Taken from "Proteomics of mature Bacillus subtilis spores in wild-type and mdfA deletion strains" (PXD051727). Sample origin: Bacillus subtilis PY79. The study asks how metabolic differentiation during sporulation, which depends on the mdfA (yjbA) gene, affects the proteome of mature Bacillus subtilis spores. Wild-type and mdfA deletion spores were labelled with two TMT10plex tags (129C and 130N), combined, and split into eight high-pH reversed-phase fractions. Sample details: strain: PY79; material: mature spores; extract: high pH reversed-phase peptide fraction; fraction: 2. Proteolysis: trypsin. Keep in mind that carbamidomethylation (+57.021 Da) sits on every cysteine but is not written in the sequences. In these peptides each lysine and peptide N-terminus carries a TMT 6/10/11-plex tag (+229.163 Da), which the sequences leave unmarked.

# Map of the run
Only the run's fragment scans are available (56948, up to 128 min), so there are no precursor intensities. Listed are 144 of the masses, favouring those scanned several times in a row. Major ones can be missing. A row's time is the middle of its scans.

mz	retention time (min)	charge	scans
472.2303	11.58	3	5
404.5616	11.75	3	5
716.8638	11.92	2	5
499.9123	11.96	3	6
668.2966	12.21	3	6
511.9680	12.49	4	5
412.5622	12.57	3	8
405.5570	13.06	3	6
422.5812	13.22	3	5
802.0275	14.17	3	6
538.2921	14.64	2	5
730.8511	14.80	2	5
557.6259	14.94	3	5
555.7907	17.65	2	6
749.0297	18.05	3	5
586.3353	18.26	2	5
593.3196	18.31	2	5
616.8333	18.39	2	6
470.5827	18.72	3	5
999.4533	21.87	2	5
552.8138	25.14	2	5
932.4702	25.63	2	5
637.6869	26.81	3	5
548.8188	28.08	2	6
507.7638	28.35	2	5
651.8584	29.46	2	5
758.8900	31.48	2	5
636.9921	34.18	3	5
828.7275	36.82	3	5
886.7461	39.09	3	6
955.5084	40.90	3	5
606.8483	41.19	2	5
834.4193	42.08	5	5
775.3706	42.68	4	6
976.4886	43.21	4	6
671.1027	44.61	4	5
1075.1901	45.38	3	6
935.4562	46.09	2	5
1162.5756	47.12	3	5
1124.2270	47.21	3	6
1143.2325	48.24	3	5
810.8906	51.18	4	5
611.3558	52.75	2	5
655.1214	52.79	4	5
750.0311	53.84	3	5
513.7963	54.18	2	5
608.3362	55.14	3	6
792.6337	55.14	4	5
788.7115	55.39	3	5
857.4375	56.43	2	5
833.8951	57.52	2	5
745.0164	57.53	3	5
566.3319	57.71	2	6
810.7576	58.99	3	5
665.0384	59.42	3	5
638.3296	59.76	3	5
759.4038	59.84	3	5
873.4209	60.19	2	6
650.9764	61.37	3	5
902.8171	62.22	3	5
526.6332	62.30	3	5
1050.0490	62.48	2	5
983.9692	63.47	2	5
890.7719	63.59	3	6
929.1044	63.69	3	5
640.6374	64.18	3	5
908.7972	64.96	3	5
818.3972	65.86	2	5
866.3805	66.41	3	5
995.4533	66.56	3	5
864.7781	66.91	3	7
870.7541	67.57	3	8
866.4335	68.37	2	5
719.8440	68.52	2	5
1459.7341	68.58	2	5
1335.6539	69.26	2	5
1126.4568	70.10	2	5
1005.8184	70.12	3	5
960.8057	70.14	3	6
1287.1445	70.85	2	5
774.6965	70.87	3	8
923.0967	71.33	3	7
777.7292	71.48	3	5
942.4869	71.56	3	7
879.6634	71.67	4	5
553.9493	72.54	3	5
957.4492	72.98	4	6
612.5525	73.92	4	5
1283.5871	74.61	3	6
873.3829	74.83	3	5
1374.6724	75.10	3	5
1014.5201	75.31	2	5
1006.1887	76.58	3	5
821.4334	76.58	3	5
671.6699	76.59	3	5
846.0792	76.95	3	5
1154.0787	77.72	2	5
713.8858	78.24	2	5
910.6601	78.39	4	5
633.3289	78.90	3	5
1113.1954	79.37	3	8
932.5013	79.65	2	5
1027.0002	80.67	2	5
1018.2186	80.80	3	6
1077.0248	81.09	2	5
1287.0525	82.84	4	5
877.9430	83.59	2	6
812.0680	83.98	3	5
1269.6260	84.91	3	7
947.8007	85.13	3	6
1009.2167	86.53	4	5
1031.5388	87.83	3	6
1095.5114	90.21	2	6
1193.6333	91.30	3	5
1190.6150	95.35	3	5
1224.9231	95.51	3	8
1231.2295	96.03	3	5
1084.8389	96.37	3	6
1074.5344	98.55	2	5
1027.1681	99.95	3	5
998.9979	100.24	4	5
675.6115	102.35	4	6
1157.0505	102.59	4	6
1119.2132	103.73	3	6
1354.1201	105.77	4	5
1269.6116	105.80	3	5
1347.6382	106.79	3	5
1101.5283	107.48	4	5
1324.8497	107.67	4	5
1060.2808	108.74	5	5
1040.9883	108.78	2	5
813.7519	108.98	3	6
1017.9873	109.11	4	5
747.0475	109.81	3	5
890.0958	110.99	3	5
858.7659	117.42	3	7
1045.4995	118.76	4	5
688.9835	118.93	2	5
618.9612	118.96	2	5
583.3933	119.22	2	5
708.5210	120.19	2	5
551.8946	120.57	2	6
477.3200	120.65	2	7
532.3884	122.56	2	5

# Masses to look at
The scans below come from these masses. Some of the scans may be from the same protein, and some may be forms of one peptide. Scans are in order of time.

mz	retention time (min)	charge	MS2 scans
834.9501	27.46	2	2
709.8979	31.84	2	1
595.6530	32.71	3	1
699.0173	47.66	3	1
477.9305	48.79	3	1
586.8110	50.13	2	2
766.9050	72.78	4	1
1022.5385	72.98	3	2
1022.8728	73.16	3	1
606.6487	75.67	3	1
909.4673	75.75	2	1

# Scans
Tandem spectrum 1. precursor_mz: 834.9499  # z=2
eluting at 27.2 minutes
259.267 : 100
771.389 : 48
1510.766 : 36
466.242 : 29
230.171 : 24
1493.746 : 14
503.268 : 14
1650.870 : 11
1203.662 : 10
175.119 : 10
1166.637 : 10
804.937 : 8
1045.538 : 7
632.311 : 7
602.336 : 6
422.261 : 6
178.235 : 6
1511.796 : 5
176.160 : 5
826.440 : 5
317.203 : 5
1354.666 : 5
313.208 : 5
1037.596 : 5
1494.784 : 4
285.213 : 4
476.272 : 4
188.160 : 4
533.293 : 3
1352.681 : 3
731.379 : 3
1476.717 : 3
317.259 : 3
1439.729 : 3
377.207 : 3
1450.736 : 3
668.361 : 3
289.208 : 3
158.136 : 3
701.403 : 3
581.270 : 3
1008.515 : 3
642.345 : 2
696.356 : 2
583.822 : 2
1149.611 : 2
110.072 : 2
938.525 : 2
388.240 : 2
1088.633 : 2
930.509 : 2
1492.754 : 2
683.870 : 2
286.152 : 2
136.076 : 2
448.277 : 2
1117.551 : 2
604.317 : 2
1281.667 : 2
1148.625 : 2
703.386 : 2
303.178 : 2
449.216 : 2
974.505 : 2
Sequence: SADEVKDYQR
Match probability: 99%
Ions assigned:
259.267 : 100 unknown
771.389 : 48 unknown
1510.766 : 36 unknown
466.242 : 29 y3
230.171 : 24 intact tag
1493.746 : 14 unknown
503.268 : 14 b3
1650.870 : 11 unknown
1203.662 : 10 b7
175.119 : 10 y1
1166.637 : 10 y7
804.937 : 8 unknown
1045.538 : 7 unknown
632.311 : 7 b4
602.336 : 6 b7 2+
422.261 : 6 unknown
178.235 : 6 unknown
1511.796 : 5 unknown
176.160 : 5 unknown
826.440 : 5 precursor-NH3 2+
317.203 : 5 b1
1354.666 : 5 unknown
313.208 : 5 unknown
1037.596 : 5 y6
1494.784 : 4 b9
285.213 : 4 unknown
476.272 : 4 unknown
188.160 : 4 unknown
533.293 : 3 unknown
1352.681 : 3 unknown
731.379 : 3 b5
1476.717 : 3 unknown
317.259 : 3 unknown
1439.729 : 3 unknown
377.207 : 3 unknown
1450.736 : 3 unknown
668.361 : 3 unknown
289.208 : 3 a1
158.136 : 3 unknown
701.403 : 3 DEVK internal
581.270 : 3 y4
1008.515 : 3 unknown
642.345 : 2 unknown
696.356 : 2 unknown
583.822 : 2 y7 2+
1149.611 : 2 y7-NH3
110.072 : 2 unknown
938.525 : 2 y5
388.240 : 2 b2
1088.633 : 2 b6
930.509 : 2 unknown
1492.754 : 2 unknown
683.870 : 2 b8 2+
286.152 : 2 y2-NH3
136.076 : 2 immonium Y
448.277 : 2 unknown
1117.551 : 2 unknown
604.317 : 2 a4
1281.667 : 2 y8
1148.625 : 2 y7-H2O
703.386 : 2 a5
303.178 : 2 y2
449.216 : 2 y3-NH3
974.505 : 2 unknown

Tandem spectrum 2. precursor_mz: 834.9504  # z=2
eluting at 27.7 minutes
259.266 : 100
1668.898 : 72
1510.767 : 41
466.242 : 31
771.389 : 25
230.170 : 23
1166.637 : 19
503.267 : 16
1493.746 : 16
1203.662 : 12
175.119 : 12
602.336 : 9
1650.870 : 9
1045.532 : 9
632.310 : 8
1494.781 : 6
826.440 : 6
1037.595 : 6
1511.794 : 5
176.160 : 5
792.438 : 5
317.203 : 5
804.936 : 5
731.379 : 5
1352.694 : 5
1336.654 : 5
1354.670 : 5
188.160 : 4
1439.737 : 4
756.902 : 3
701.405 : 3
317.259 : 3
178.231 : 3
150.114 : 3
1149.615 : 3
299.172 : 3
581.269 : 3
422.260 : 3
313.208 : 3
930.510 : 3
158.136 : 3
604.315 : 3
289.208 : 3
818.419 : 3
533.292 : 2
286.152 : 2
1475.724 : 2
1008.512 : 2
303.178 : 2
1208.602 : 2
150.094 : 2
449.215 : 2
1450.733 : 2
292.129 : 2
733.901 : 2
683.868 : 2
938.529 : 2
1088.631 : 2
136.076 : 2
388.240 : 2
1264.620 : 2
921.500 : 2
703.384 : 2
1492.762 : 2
The same precursor as scan 1. Recurring here: scan 1's b9, y1, y2, y3, y4, y5, y6 and y7.
Sequence: SADEVKDYQR
Match probability: 99%
Ions assigned:
259.266 : 100 unknown
1668.898 : 72 precursor
1510.767 : 41 unknown
466.242 : 31 y3
771.389 : 25 unknown
230.170 : 23 intact tag
1166.637 : 19 y7
503.267 : 16 b3
1493.746 : 16 unknown
1203.662 : 12 b7
175.119 : 12 y1
602.336 : 9 b7 2+
1650.870 : 9 unknown
1045.532 : 9 unknown
632.310 : 8 b4
1494.781 : 6 b9
826.440 : 6 precursor-NH3 2+
1037.595 : 6 y6
1511.794 : 5 unknown
176.160 : 5 unknown
792.438 : 5 unknown
317.203 : 5 b1
804.936 : 5 unknown
731.379 : 5 b5
1352.694 : 5 y9
1336.654 : 5 unknown
1354.670 : 5 unknown
188.160 : 4 unknown
1439.737 : 4 unknown
756.902 : 3 unknown
701.405 : 3 DEVK internal
317.259 : 3 unknown
178.231 : 3 unknown
150.114 : 3 unknown
1149.615 : 3 y7-NH3
299.172 : 3 unknown
581.269 : 3 y4
422.260 : 3 unknown
313.208 : 3 unknown
930.510 : 3 unknown
158.136 : 3 unknown
604.315 : 3 a4
289.208 : 3 a1
818.419 : 3 unknown
533.292 : 2 unknown
286.152 : 2 y2-NH3
1475.724 : 2 unknown
1008.512 : 2 unknown
303.178 : 2 y2
1208.602 : 2 unknown
150.094 : 2 unknown
449.215 : 2 y3-NH3
1450.733 : 2 unknown
292.129 : 2 unknown
733.901 : 2 unknown
683.868 : 2 b8 2+
938.529 : 2 y5
1088.631 : 2 b6
136.076 : 2 immonium Y
388.240 : 2 b2
1264.620 : 2 unknown
921.500 : 2 y5-NH3
703.384 : 2 a5
1492.762 : 2 unknown

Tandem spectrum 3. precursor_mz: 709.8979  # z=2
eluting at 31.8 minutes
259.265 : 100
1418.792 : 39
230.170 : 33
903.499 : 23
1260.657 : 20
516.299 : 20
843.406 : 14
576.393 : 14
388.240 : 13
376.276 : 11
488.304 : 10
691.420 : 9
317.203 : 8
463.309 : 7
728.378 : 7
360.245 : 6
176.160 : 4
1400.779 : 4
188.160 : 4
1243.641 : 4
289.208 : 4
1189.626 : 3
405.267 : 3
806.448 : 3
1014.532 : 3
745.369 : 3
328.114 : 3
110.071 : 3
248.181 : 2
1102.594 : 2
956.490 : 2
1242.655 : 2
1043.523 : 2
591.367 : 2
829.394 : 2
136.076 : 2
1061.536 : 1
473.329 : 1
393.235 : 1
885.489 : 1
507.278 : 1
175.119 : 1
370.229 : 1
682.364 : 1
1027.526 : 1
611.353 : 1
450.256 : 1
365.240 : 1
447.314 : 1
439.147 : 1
Sequence: SAQPDDLSK
Match probability: 99%
Ions assigned:
259.265 : 100 unknown
1418.792 : 39 precursor
230.170 : 33 intact tag
903.499 : 23 y6
1260.657 : 20 unknown
516.299 : 20 b3
843.406 : 14 b6
576.393 : 14 y3
388.240 : 13 b2
376.276 : 11 y1
488.304 : 10 a3
691.420 : 9 y4
317.203 : 8 b1
463.309 : 7 y2
728.378 : 7 b5
360.245 : 6 a2
176.160 : 4 unknown
1400.779 : 4 unknown
188.160 : 4 unknown
1243.641 : 4 unknown
289.208 : 4 a1
1189.626 : 3 unknown
405.267 : 3 unknown
806.448 : 3 y5
1014.532 : 3 y7-NH3
745.369 : 3 unknown
328.114 : 3 PDD internal
110.071 : 3 unknown
248.181 : 2 unknown
1102.594 : 2 y8
956.490 : 2 b7
1242.655 : 2 unknown
1043.523 : 2 b8
591.367 : 2 unknown
829.394 : 2 unknown
136.076 : 2 unknown
1061.536 : 1 unknown
473.329 : 1 unknown
393.235 : 1 unknown
885.489 : 1 y6-H2O
507.278 : 1 y7-H2O 2+
175.119 : 1 unknown
370.229 : 1 b2-H2O
682.364 : 1 unknown
1027.526 : 1 unknown
611.353 : 1 unknown
450.256 : 1 unknown
365.240 : 1 unknown
447.314 : 1 unknown
439.147 : 1 unknown

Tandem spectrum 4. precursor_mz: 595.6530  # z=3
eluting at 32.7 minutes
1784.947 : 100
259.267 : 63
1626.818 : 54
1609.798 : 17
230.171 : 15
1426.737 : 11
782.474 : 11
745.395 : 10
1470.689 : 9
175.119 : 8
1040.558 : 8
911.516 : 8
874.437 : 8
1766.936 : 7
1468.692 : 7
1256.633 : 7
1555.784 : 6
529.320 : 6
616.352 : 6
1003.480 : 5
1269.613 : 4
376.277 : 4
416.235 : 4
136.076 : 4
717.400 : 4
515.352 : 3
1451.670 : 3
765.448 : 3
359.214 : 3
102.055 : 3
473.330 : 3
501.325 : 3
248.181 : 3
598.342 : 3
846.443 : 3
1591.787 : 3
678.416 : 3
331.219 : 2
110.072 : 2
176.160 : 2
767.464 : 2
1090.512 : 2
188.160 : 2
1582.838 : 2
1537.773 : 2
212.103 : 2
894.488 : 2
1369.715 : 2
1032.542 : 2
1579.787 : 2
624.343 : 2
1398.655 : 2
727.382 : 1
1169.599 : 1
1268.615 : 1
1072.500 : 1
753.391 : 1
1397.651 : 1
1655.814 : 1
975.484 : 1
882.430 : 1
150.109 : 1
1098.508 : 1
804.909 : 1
Sequence: EGLSEEESYKR
Match probability: 99%
Ions assigned:
1784.947 : 100 precursor
259.267 : 63 unknown
1626.818 : 54 unknown
1609.798 : 17 unknown
230.171 : 15 intact tag
1426.737 : 11 y10
782.474 : 11 y4
745.395 : 10 b5
1470.689 : 9 unknown
175.119 : 8 y1
1040.558 : 8 y6
911.516 : 8 y5
874.437 : 8 b6
1766.936 : 7 unknown
1468.692 : 7 unknown
1256.633 : 7 y8
1555.784 : 6 unknown
529.320 : 6 b3
616.352 : 6 b4
1003.480 : 5 b7
1269.613 : 4 unknown
376.277 : 4 unknown
416.235 : 4 b2
136.076 : 4 immonium Y
717.400 : 4 a5
515.352 : 3 y2-NH3
1451.670 : 3 unknown
765.448 : 3 y4-NH3
359.214 : 3 b1
102.055 : 3 immonium E
473.330 : 3 unknown
501.325 : 3 a3
248.181 : 3 unknown
598.342 : 3 b4-H2O
846.443 : 3 a6
1591.787 : 3 unknown
678.416 : 3 y3-NH3
331.219 : 2 a1
110.072 : 2 unknown
176.160 : 2 unknown
767.464 : 2 unknown
1090.512 : 2 b8
188.160 : 2 unknown
1582.838 : 2 unknown
1537.773 : 2 unknown
212.103 : 2 unknown
894.488 : 2 y5-NH3
1369.715 : 2 y9
1032.542 : 2 unknown
1579.787 : 2 unknown
624.343 : 2 unknown
1398.655 : 2 unknown
727.382 : 1 b5-H2O
1169.599 : 1 y7
1268.615 : 1 unknown
1072.500 : 1 b8-H2O
753.391 : 1 unknown
1397.651 : 1 unknown
1655.814 : 1 unknown
975.484 : 1 a7
882.430 : 1 unknown
150.109 : 1 unknown
1098.508 : 1 unknown
804.909 : 1 unknown

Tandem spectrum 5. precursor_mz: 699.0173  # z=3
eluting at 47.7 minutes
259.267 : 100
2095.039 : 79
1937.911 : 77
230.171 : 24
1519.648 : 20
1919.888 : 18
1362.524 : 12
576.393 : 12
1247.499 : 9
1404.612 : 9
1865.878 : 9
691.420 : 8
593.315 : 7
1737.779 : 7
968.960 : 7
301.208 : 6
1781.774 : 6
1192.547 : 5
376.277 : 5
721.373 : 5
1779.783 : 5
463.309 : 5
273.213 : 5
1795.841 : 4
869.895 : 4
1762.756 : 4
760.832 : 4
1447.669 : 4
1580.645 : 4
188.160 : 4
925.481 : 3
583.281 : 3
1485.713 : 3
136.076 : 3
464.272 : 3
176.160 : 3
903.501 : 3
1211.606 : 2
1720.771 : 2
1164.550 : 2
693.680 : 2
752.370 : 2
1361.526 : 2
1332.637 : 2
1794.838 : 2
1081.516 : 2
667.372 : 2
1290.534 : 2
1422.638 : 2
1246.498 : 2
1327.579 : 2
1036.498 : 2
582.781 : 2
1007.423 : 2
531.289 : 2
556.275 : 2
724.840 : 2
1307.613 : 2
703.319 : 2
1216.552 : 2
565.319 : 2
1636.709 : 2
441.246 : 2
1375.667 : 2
Compared with scan 3, the neutral mass is about 676.25 Da heavier. Recurring here: that scan's y1, y2, y3 and y4. Moved by the same mass: that scan's b6 to 1519.648 (b11 here).
Sequence: AYEQYSAQPDDLSK + a sodium ion in place of a proton (+21.982 Da) (site open)
Match probability: 90%
Ions assigned:
259.267 : 100 unknown
2095.039 : 79 precursor
1937.911 : 77 unknown
230.171 : 24 intact tag
1519.648 : 20 b11
1919.888 : 18 unknown
1362.524 : 12 unknown
576.393 : 12 y3
1247.499 : 9 unknown
1404.612 : 9 unknown
1865.878 : 9 unknown
691.420 : 8 y4
593.315 : 7 b3
1737.779 : 7 unknown
968.960 : 7 unknown
301.208 : 6 b1
1781.774 : 6 unknown
1192.547 : 5 unknown
376.277 : 5 y1
721.373 : 5 b4
1779.783 : 5 unknown
463.309 : 5 y2
273.213 : 5 a1
1795.841 : 4 y13 iso1
869.895 : 4 unknown
1762.756 : 4 unknown
760.832 : 4 unknown
1447.669 : 4 unknown
1580.645 : 4 unknown
188.160 : 4 unknown
925.481 : 3 y6
583.281 : 3 unknown
1485.713 : 3 y11-NH3
136.076 : 3 immonium Y
464.272 : 3 b2
176.160 : 3 unknown
903.501 : 3 unknown
1211.606 : 2 y9
1720.771 : 2 unknown
1164.550 : 2 unknown
693.680 : 2 unknown
752.370 : 2 unknown
1361.526 : 2 unknown
1332.637 : 2 unknown
1794.838 : 2 y13
1081.516 : 2 unknown
667.372 : 2 unknown
1290.534 : 2 unknown
1422.638 : 2 unknown
1246.498 : 2 unknown
1327.579 : 2 unknown
1036.498 : 2 unknown
582.781 : 2 unknown
1007.423 : 2 unknown
531.289 : 2 unknown
556.275 : 2 unknown
724.840 : 2 unknown
1307.613 : 2 unknown
703.319 : 2 unknown
1216.552 : 2 unknown
565.319 : 2 a3
1636.709 : 2 unknown
441.246 : 2 unknown
1375.667 : 2 unknown

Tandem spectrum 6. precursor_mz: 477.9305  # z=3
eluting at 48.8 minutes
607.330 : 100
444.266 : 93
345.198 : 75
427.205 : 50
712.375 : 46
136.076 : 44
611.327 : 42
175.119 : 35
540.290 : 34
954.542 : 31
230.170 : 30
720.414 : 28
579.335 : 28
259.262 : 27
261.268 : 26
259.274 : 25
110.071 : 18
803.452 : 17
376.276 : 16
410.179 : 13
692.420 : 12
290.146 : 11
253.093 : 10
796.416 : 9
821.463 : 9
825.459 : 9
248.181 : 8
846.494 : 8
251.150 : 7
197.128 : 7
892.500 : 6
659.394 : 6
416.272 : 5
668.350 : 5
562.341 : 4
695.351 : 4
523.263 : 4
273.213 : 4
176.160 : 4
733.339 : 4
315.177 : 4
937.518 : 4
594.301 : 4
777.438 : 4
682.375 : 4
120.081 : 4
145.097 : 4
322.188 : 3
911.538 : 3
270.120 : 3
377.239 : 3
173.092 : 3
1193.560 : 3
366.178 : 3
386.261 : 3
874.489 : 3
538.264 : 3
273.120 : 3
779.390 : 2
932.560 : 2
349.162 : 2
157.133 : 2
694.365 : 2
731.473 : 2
Sequence: N(deam)VYLTALHDR
Match probability: 99%
Ions assigned:
607.330 : 100 b3
444.266 : 93 b2
345.198 : 75 b1
427.205 : 50 y3
712.375 : 46 y6
136.076 : 44 immonium Y
611.327 : 42 y5
175.119 : 35 y1
540.290 : 34 y4
954.542 : 31 unknown
230.170 : 30 intact tag
720.414 : 28 b4
579.335 : 28 a3
259.262 : 27 unknown
261.268 : 26 unknown
259.274 : 25 unknown
110.071 : 18 immonium H
803.452 : 17 b5-H2O
376.276 : 16 unknown
410.179 : 13 y3-NH3
692.420 : 12 a4
290.146 : 11 y2
253.093 : 10 HD internal
796.416 : 9 unknown
821.463 : 9 b5
825.459 : 9 y7
248.181 : 8 unknown
846.494 : 8 unknown
251.150 : 7 LH internal
197.128 : 7 unknown
892.500 : 6 b6
659.394 : 6 unknown
416.272 : 5 a2
668.350 : 5 unknown
562.341 : 4 unknown
695.351 : 4 y6-NH3
523.263 : 4 y4-NH3
273.213 : 4 unknown
176.160 : 4 unknown
733.339 : 4 unknown
315.177 : 4 unknown
937.518 : 4 unknown
594.301 : 4 y5-NH3
777.438 : 4 unknown
682.375 : 4 unknown
120.081 : 4 unknown
145.097 : 4 TA-CO internal
322.188 : 3 ALH internal
911.538 : 3 unknown
270.120 : 3 unknown
377.239 : 3 unknown
173.092 : 3 TA internal
1193.560 : 3 unknown
366.178 : 3 LHD internal
386.261 : 3 unknown
874.489 : 3 b6-H2O
538.264 : 3 unknown
273.120 : 3 y2-NH3
779.390 : 2 unknown
932.560 : 2 unknown
349.162 : 2 unknown
157.133 : 2 unknown
694.365 : 2 y6-H2O
731.473 : 2 unknown

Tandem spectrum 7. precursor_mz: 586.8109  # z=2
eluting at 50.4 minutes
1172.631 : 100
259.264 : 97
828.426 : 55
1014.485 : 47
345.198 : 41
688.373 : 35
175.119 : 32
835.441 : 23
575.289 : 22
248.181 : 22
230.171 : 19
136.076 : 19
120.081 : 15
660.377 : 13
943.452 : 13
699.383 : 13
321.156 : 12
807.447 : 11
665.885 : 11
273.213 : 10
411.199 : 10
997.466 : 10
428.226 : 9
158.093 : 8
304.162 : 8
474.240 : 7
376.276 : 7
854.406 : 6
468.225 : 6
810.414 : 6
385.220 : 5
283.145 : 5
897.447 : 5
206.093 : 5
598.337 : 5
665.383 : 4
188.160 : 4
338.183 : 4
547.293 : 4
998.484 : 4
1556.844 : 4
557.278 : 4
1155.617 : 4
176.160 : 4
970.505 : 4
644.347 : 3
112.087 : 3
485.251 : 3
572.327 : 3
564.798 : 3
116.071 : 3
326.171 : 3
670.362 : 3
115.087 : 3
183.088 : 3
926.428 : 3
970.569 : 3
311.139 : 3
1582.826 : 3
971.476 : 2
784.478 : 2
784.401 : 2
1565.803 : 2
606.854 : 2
Sequence: N(deam)ETLFYR
Match probability: 99%
Ions assigned:
1172.631 : 100 unknown
259.264 : 97 unknown
828.426 : 55 y6
1014.485 : 47 unknown
345.198 : 41 b1
688.373 : 35 b4
175.119 : 32 y1
835.441 : 23 b5
575.289 : 22 b3
248.181 : 22 unknown
230.171 : 19 intact tag
136.076 : 19 immonium Y
120.081 : 15 immonium F
660.377 : 13 a4
943.452 : 13 unknown
699.383 : 13 y5
321.156 : 12 y2-NH3
807.447 : 11 a5
665.885 : 11 unknown
273.213 : 10 unknown
411.199 : 10 unknown
997.466 : 10 unknown
428.226 : 9 unknown
158.093 : 8 y1-NH3
304.162 : 8 unknown
474.240 : 7 b2
376.276 : 7 unknown
854.406 : 6 unknown
468.225 : 6 y3-NH3
810.414 : 6 y6-H2O
385.220 : 5 unknown
283.145 : 5 unknown
897.447 : 5 unknown
206.093 : 5 unknown
598.337 : 5 y4
665.383 : 4 unknown
188.160 : 4 unknown
338.183 : 4 y2
547.293 : 4 a3
998.484 : 4 unknown
1556.844 : 4 unknown
557.278 : 4 b3-H2O
1155.617 : 4 unknown
176.160 : 4 unknown
970.505 : 4 unknown
644.347 : 3 unknown
112.087 : 3 immonium R-NH3
485.251 : 3 y3
572.327 : 3 unknown
564.798 : 3 unknown
116.071 : 3 unknown
326.171 : 3 unknown
670.362 : 3 b4-H2O
115.087 : 3 unknown
183.088 : 3 unknown
926.428 : 3 unknown
970.569 : 3 unknown
311.139 : 3 unknown
1582.826 : 3 unknown
971.476 : 2 unknown
784.478 : 2 unknown
784.401 : 2 unknown
1565.803 : 2 unknown
606.854 : 2 unknown

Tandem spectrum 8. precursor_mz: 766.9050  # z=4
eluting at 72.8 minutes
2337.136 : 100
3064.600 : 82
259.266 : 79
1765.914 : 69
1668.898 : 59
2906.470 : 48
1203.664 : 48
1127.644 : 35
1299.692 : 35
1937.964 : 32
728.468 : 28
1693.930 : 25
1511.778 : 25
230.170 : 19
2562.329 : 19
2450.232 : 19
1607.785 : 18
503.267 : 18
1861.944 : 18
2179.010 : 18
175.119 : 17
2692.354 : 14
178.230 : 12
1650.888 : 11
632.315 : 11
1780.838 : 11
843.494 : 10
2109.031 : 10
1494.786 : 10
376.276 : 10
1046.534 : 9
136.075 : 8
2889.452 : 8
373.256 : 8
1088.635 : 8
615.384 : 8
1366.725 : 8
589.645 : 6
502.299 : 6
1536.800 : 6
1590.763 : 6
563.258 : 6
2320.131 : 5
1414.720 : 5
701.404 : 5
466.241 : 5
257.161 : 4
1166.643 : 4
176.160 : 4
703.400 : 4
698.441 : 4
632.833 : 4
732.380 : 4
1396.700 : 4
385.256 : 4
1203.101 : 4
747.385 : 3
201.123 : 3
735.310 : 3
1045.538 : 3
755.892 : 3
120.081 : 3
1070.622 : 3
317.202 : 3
Against scan 2, this peptide measures about 1395.70 Da heavier. Recurring here: that scan's b1, b3, b4, b6, b7, b9 and y1. Shifted by that mass: that scan's y3 to 1861.944 (y17 here), y7 to 2562.329 (y21 here).
Sequence: SADEVKDYQRN(deam)GDGGGIDLLEVVR
Match probability: 98%
Ions assigned:
2337.136 : 100 b18
3064.600 : 82 precursor
259.266 : 79 unknown
1765.914 : 69 b11
1668.898 : 59 unknown
2906.470 : 48 unknown
1203.664 : 48 b7
1127.644 : 35 y11
1299.692 : 35 y13
1937.964 : 32 b13
728.468 : 28 y6
1693.930 : 25 unknown
1511.778 : 25 unknown
230.170 : 19 intact tag
2562.329 : 19 y21
2450.232 : 19 b19
1607.785 : 18 unknown
503.267 : 18 b3
1861.944 : 18 y17
2179.010 : 18 unknown
175.119 : 17 y1
2692.354 : 14 b21
178.230 : 12 unknown
1650.888 : 11 b10
632.315 : 11 b4
1780.838 : 11 unknown
843.494 : 10 y7
2109.031 : 10 b16
1494.786 : 10 b9
376.276 : 10 unknown
1046.534 : 9 unknown
136.075 : 8 immonium Y
2889.452 : 8 unknown
373.256 : 8 y3
1088.635 : 8 b6
615.384 : 8 y5
1366.725 : 8 b8
589.645 : 6 unknown
502.299 : 6 y4
1536.800 : 6 unknown
1590.763 : 6 unknown
563.258 : 6 DYQR internal
2320.131 : 5 b18-NH3
1414.720 : 5 y14
701.404 : 5 DEVK internal
466.241 : 5 unknown
257.161 : 4 y2-NH3
1166.643 : 4 unknown
176.160 : 4 unknown
703.400 : 4 unknown
698.441 : 4 unknown
632.833 : 4 unknown
732.380 : 4 unknown
1396.700 : 4 y14-H2O
385.256 : 4 unknown
1203.101 : 4 unknown
747.385 : 3 unknown
201.123 : 3 unknown
735.310 : 3 unknown
1045.538 : 3 unknown
755.892 : 3 unknown
120.081 : 3 unknown
1070.622 : 3 y10
317.202 : 3 b1

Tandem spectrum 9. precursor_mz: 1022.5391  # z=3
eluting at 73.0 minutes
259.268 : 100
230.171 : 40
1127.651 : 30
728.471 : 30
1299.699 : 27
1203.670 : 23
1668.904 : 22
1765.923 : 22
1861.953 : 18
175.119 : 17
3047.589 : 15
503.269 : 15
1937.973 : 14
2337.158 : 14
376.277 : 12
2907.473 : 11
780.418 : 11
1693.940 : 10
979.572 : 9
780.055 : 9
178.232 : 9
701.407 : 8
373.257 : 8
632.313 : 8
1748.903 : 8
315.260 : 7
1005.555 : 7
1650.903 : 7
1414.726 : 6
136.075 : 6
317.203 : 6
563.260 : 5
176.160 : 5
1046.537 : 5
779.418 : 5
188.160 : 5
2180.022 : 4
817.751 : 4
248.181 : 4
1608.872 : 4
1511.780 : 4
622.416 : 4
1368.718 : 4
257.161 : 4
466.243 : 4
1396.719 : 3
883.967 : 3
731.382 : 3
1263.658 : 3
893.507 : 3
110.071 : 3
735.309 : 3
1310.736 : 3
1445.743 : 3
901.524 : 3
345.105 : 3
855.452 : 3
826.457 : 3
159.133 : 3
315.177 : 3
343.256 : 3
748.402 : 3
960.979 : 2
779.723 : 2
Sequence: SADEVKDYQRN(deam)GDGGGIDLLEVVR picked at isotope +1
Match probability: 90%
Ions assigned:
259.268 : 100 unknown
230.171 : 40 intact tag
1127.651 : 30 y11
728.471 : 30 y6
1299.699 : 27 y13
1203.670 : 23 b7
1668.904 : 22 unknown
1765.923 : 22 b11
1861.953 : 18 y17
175.119 : 17 y1
3047.589 : 15 unknown
503.269 : 15 b3
1937.973 : 14 b13
2337.158 : 14 b18
376.277 : 12 unknown
2907.473 : 11 unknown
780.418 : 11 unknown
1693.940 : 10 unknown
979.572 : 9 unknown
780.055 : 9 unknown
178.232 : 9 unknown
701.407 : 8 DEVK internal
373.257 : 8 y3
632.313 : 8 b4
1748.903 : 8 b11-NH3
315.260 : 7 unknown
1005.555 : 7 unknown
1650.903 : 7 b10
1414.726 : 6 y14
136.075 : 6 immonium Y
317.203 : 6 b1
563.260 : 5 DYQR internal
176.160 : 5 unknown
1046.537 : 5 unknown
779.418 : 5 unknown
188.160 : 5 unknown
2180.022 : 4 unknown
817.751 : 4 unknown
248.181 : 4 unknown
1608.872 : 4 unknown
1511.780 : 4 unknown
622.416 : 4 unknown
1368.718 : 4 unknown
257.161 : 4 y2-NH3
466.243 : 4 unknown
1396.719 : 3 y14-H2O
883.967 : 3 unknown
731.382 : 3 b5
1263.658 : 3 unknown
893.507 : 3 unknown
110.071 : 3 unknown
735.309 : 3 unknown
1310.736 : 3 unknown
1445.743 : 3 b23 2+
901.524 : 3 unknown
345.105 : 3 N(deam)GDG internal
855.452 : 3 unknown
826.457 : 3 unknown
159.133 : 3 unknown
315.177 : 3 unknown
343.256 : 3 unknown
748.402 : 3 unknown
960.979 : 2 b13-NH3 2+
779.723 : 2 unknown

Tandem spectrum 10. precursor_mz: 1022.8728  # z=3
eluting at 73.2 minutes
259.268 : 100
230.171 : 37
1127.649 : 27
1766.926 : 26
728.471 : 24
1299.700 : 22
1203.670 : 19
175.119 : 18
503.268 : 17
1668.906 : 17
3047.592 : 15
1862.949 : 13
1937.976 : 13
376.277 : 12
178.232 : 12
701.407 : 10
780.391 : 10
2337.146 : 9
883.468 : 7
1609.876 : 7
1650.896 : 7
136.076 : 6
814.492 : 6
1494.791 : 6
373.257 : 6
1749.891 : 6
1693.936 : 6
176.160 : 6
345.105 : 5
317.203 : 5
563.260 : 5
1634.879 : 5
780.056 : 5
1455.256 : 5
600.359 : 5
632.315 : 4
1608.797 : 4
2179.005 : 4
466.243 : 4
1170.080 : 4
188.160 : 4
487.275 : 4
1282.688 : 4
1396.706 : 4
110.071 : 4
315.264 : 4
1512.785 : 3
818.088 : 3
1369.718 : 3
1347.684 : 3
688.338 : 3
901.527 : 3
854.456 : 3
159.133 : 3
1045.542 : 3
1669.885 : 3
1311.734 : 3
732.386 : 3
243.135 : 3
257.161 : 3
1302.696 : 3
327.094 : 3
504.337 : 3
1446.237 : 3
Sequence: SADEVKDYQRN(deam)GDGGGIDLLEVVR picked at isotope +2
Match probability: 90%
Ions assigned:
259.268 : 100 unknown
230.171 : 37 intact tag
1127.649 : 27 y11
1766.926 : 26 unknown
728.471 : 24 y6
1299.700 : 22 y13
1203.670 : 19 b7
175.119 : 18 y1
503.268 : 17 b3
1668.906 : 17 unknown
3047.592 : 15 unknown
1862.949 : 13 unknown
1937.976 : 13 b13
376.277 : 12 unknown
178.232 : 12 unknown
701.407 : 10 DEVK internal
780.391 : 10 unknown
2337.146 : 9 b18
883.468 : 7 b11 2+
1609.876 : 7 unknown
1650.896 : 7 b10
136.076 : 6 immonium Y
814.492 : 6 unknown
1494.791 : 6 b9
373.257 : 6 y3
1749.891 : 6 unknown
1693.936 : 6 unknown
176.160 : 6 unknown
345.105 : 5 N(deam)GDG internal
317.203 : 5 b1
563.260 : 5 DYQR internal
1634.879 : 5 unknown
780.056 : 5 unknown
1455.256 : 5 unknown
600.359 : 5 unknown
632.315 : 4 b4
1608.797 : 4 unknown
2179.005 : 4 unknown
466.243 : 4 unknown
1170.080 : 4 unknown
188.160 : 4 unknown
487.275 : 4 unknown
1282.688 : 4 unknown
1396.706 : 4 y14-H2O
110.071 : 4 unknown
315.264 : 4 unknown
1512.785 : 3 unknown
818.088 : 3 unknown
1369.718 : 3 unknown
1347.684 : 3 unknown
688.338 : 3 unknown
901.527 : 3 unknown
854.456 : 3 unknown
159.133 : 3 unknown
1045.542 : 3 unknown
1669.885 : 3 unknown
1311.734 : 3 unknown
732.386 : 3 unknown
243.135 : 3 unknown
257.161 : 3 y2-NH3
1302.696 : 3 unknown
327.094 : 3 unknown
504.337 : 3 unknown
1446.237 : 3 unknown

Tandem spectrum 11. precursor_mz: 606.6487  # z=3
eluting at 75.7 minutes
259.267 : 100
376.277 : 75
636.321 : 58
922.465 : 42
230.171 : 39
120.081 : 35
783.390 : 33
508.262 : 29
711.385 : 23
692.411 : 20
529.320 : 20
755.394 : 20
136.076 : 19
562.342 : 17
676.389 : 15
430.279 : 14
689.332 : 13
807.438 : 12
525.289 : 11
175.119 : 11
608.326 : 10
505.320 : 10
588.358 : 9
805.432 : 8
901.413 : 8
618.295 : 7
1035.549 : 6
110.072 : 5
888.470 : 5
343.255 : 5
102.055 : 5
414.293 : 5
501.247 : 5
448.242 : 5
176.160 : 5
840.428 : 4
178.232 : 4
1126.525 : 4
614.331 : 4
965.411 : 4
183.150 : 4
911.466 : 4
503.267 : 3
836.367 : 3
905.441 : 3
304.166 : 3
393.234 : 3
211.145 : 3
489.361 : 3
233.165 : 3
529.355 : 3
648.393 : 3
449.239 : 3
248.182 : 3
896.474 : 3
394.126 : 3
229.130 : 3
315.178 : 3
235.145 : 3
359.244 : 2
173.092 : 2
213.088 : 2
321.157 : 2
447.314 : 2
Sequence: YDQFIDDYVALAR
Match probability: 99%
Ions assigned:
259.267 : 100 unknown
376.277 : 75 unknown
636.321 : 58 b3
922.465 : 42 y8
230.171 : 39 intact tag
120.081 : 35 immonium F
783.390 : 33 b4
508.262 : 29 b2
711.385 : 23 unknown
692.411 : 20 y6
529.320 : 20 unknown
755.394 : 20 a4
136.076 : 19 immonium Y
562.342 : 17 unknown
676.389 : 15 unknown
430.279 : 14 y4
689.332 : 13 unknown
807.438 : 12 y7
525.289 : 11 unknown
175.119 : 11 y1
608.326 : 10 a3
505.320 : 10 unknown
588.358 : 9 unknown
805.432 : 8 unknown
901.413 : 8 unknown
618.295 : 7 unknown
1035.549 : 6 y9
110.072 : 5 unknown
888.470 : 5 unknown
343.255 : 5 unknown
102.055 : 5 unknown
414.293 : 5 unknown
501.247 : 5 unknown
448.242 : 5 unknown
176.160 : 5 unknown
840.428 : 4 unknown
178.232 : 4 unknown
1126.525 : 4 b7
614.331 : 4 unknown
965.411 : 4 unknown
183.150 : 4 unknown
911.466 : 4 unknown
503.267 : 3 unknown
836.367 : 3 unknown
905.441 : 3 y8-NH3
304.166 : 3 unknown
393.234 : 3 b1
211.145 : 3 unknown
489.361 : 3 unknown
233.165 : 3 unknown
529.355 : 3 unknown
648.393 : 3 unknown
449.239 : 3 unknown
248.182 : 3 unknown
896.474 : 3 b5
394.126 : 3 DDY internal
229.130 : 3 y2-NH3
315.178 : 3 unknown
235.145 : 3 unknown
359.244 : 2 y3
173.092 : 2 unknown
213.088 : 2 unknown
321.157 : 2 unknown
447.314 : 2 unknown

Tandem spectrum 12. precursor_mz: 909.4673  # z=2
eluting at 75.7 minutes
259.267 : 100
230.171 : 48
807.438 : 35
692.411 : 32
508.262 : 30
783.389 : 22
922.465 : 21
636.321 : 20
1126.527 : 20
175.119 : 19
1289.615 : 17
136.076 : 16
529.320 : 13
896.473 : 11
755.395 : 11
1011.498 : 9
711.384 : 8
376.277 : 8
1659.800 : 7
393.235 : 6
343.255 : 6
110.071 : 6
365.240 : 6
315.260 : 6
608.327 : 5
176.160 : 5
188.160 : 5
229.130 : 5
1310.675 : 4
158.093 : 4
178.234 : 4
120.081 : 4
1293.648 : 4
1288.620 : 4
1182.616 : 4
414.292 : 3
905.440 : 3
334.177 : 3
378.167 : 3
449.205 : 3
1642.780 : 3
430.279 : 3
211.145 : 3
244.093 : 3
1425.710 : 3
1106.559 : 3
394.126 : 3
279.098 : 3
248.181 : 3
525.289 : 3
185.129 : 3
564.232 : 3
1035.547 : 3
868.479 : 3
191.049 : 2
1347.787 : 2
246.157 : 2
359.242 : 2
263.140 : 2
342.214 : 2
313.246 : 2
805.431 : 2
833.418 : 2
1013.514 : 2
The same neutral mass as scan 11, in a different charge state and at about the same time. Shared peaks include scan 11's b7, y1, y3, y4, y6, y7, y8 and y9.
Sequence: YDQFIDDYVALAR
Match probability: 99%
Ions assigned:
259.267 : 100 unknown
230.171 : 48 intact tag
807.438 : 35 y7
692.411 : 32 y6
508.262 : 30 b2
783.389 : 22 b4
922.465 : 21 y8
636.321 : 20 b3
1126.527 : 20 b7
175.119 : 19 y1
1289.615 : 17 unknown
136.076 : 16 immonium Y
529.320 : 13 unknown
896.473 : 11 b5
755.395 : 11 a4
1011.498 : 9 b6
711.384 : 8 unknown
376.277 : 8 unknown
1659.800 : 7 unknown
393.235 : 6 b1
343.255 : 6 unknown
110.071 : 6 unknown
365.240 : 6 a1
315.260 : 6 unknown
608.327 : 5 a3
176.160 : 5 unknown
188.160 : 5 unknown
229.130 : 5 y2-NH3
1310.675 : 4 y11
158.093 : 4 y1-NH3
178.234 : 4 unknown
120.081 : 4 immonium F
1293.648 : 4 y11-NH3
1288.620 : 4 unknown
1182.616 : 4 y10
414.292 : 3 unknown
905.440 : 3 y8-NH3
334.177 : 3 YVA internal
378.167 : 3 DYV internal
449.205 : 3 DYVA internal
1642.780 : 3 unknown
430.279 : 3 y4
211.145 : 3 unknown
244.093 : 3 DQ internal
1425.710 : 3 y12
1106.559 : 3 unknown
394.126 : 3 DDY internal
279.098 : 3 DY internal
248.181 : 3 unknown
525.289 : 3 unknown
185.129 : 3 AL internal
564.232 : 3 unknown
1035.547 : 3 y9
868.479 : 3 a5
191.049 : 2 unknown
1347.787 : 2 unknown
246.157 : 2 y2
359.242 : 2 y3
263.140 : 2 YV internal
342.214 : 2 y3-NH3
313.246 : 2 unknown
805.431 : 2 unknown
833.418 : 2 unknown
1013.514 : 2 unknown

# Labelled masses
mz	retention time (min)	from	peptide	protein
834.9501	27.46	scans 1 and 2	SADEVKDYQR	malS
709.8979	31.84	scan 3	SAQPDDLSK	malS
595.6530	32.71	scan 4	EGLSEEESYKR	malS
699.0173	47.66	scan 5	AYEQYSAQPDDLSK and a sodium ion in place of a proton (+21.982 Da), position not fixed by the fragments	malS
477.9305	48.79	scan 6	N(deam)VYLTALHDR	malS
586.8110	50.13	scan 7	N(deam)ETLFYR	malS
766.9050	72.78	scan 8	SADEVKDYQRN(deam)GDGGGIDLLEVVR	malS
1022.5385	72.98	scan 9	SADEVKDYQRN(deam)GDGGGIDLLEVVR picked at isotope +1	malS
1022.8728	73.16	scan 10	SADEVKDYQRN(deam)GDGGGIDLLEVVR picked at isotope +2	malS
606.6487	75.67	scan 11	YDQFIDDYVALAR	malS
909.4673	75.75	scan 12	YDQFIDDYVALAR	malS

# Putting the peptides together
- Scans 1, 2, 3, 4, 5, 6, 7, 8, 9, 10, 11 and 12: 8 peptides of NAD-dependent malic enzyme 3 (malS, O34389). These scans cover residues 61-91, 226-238, 324-334 and 361-384 of its 566 residues.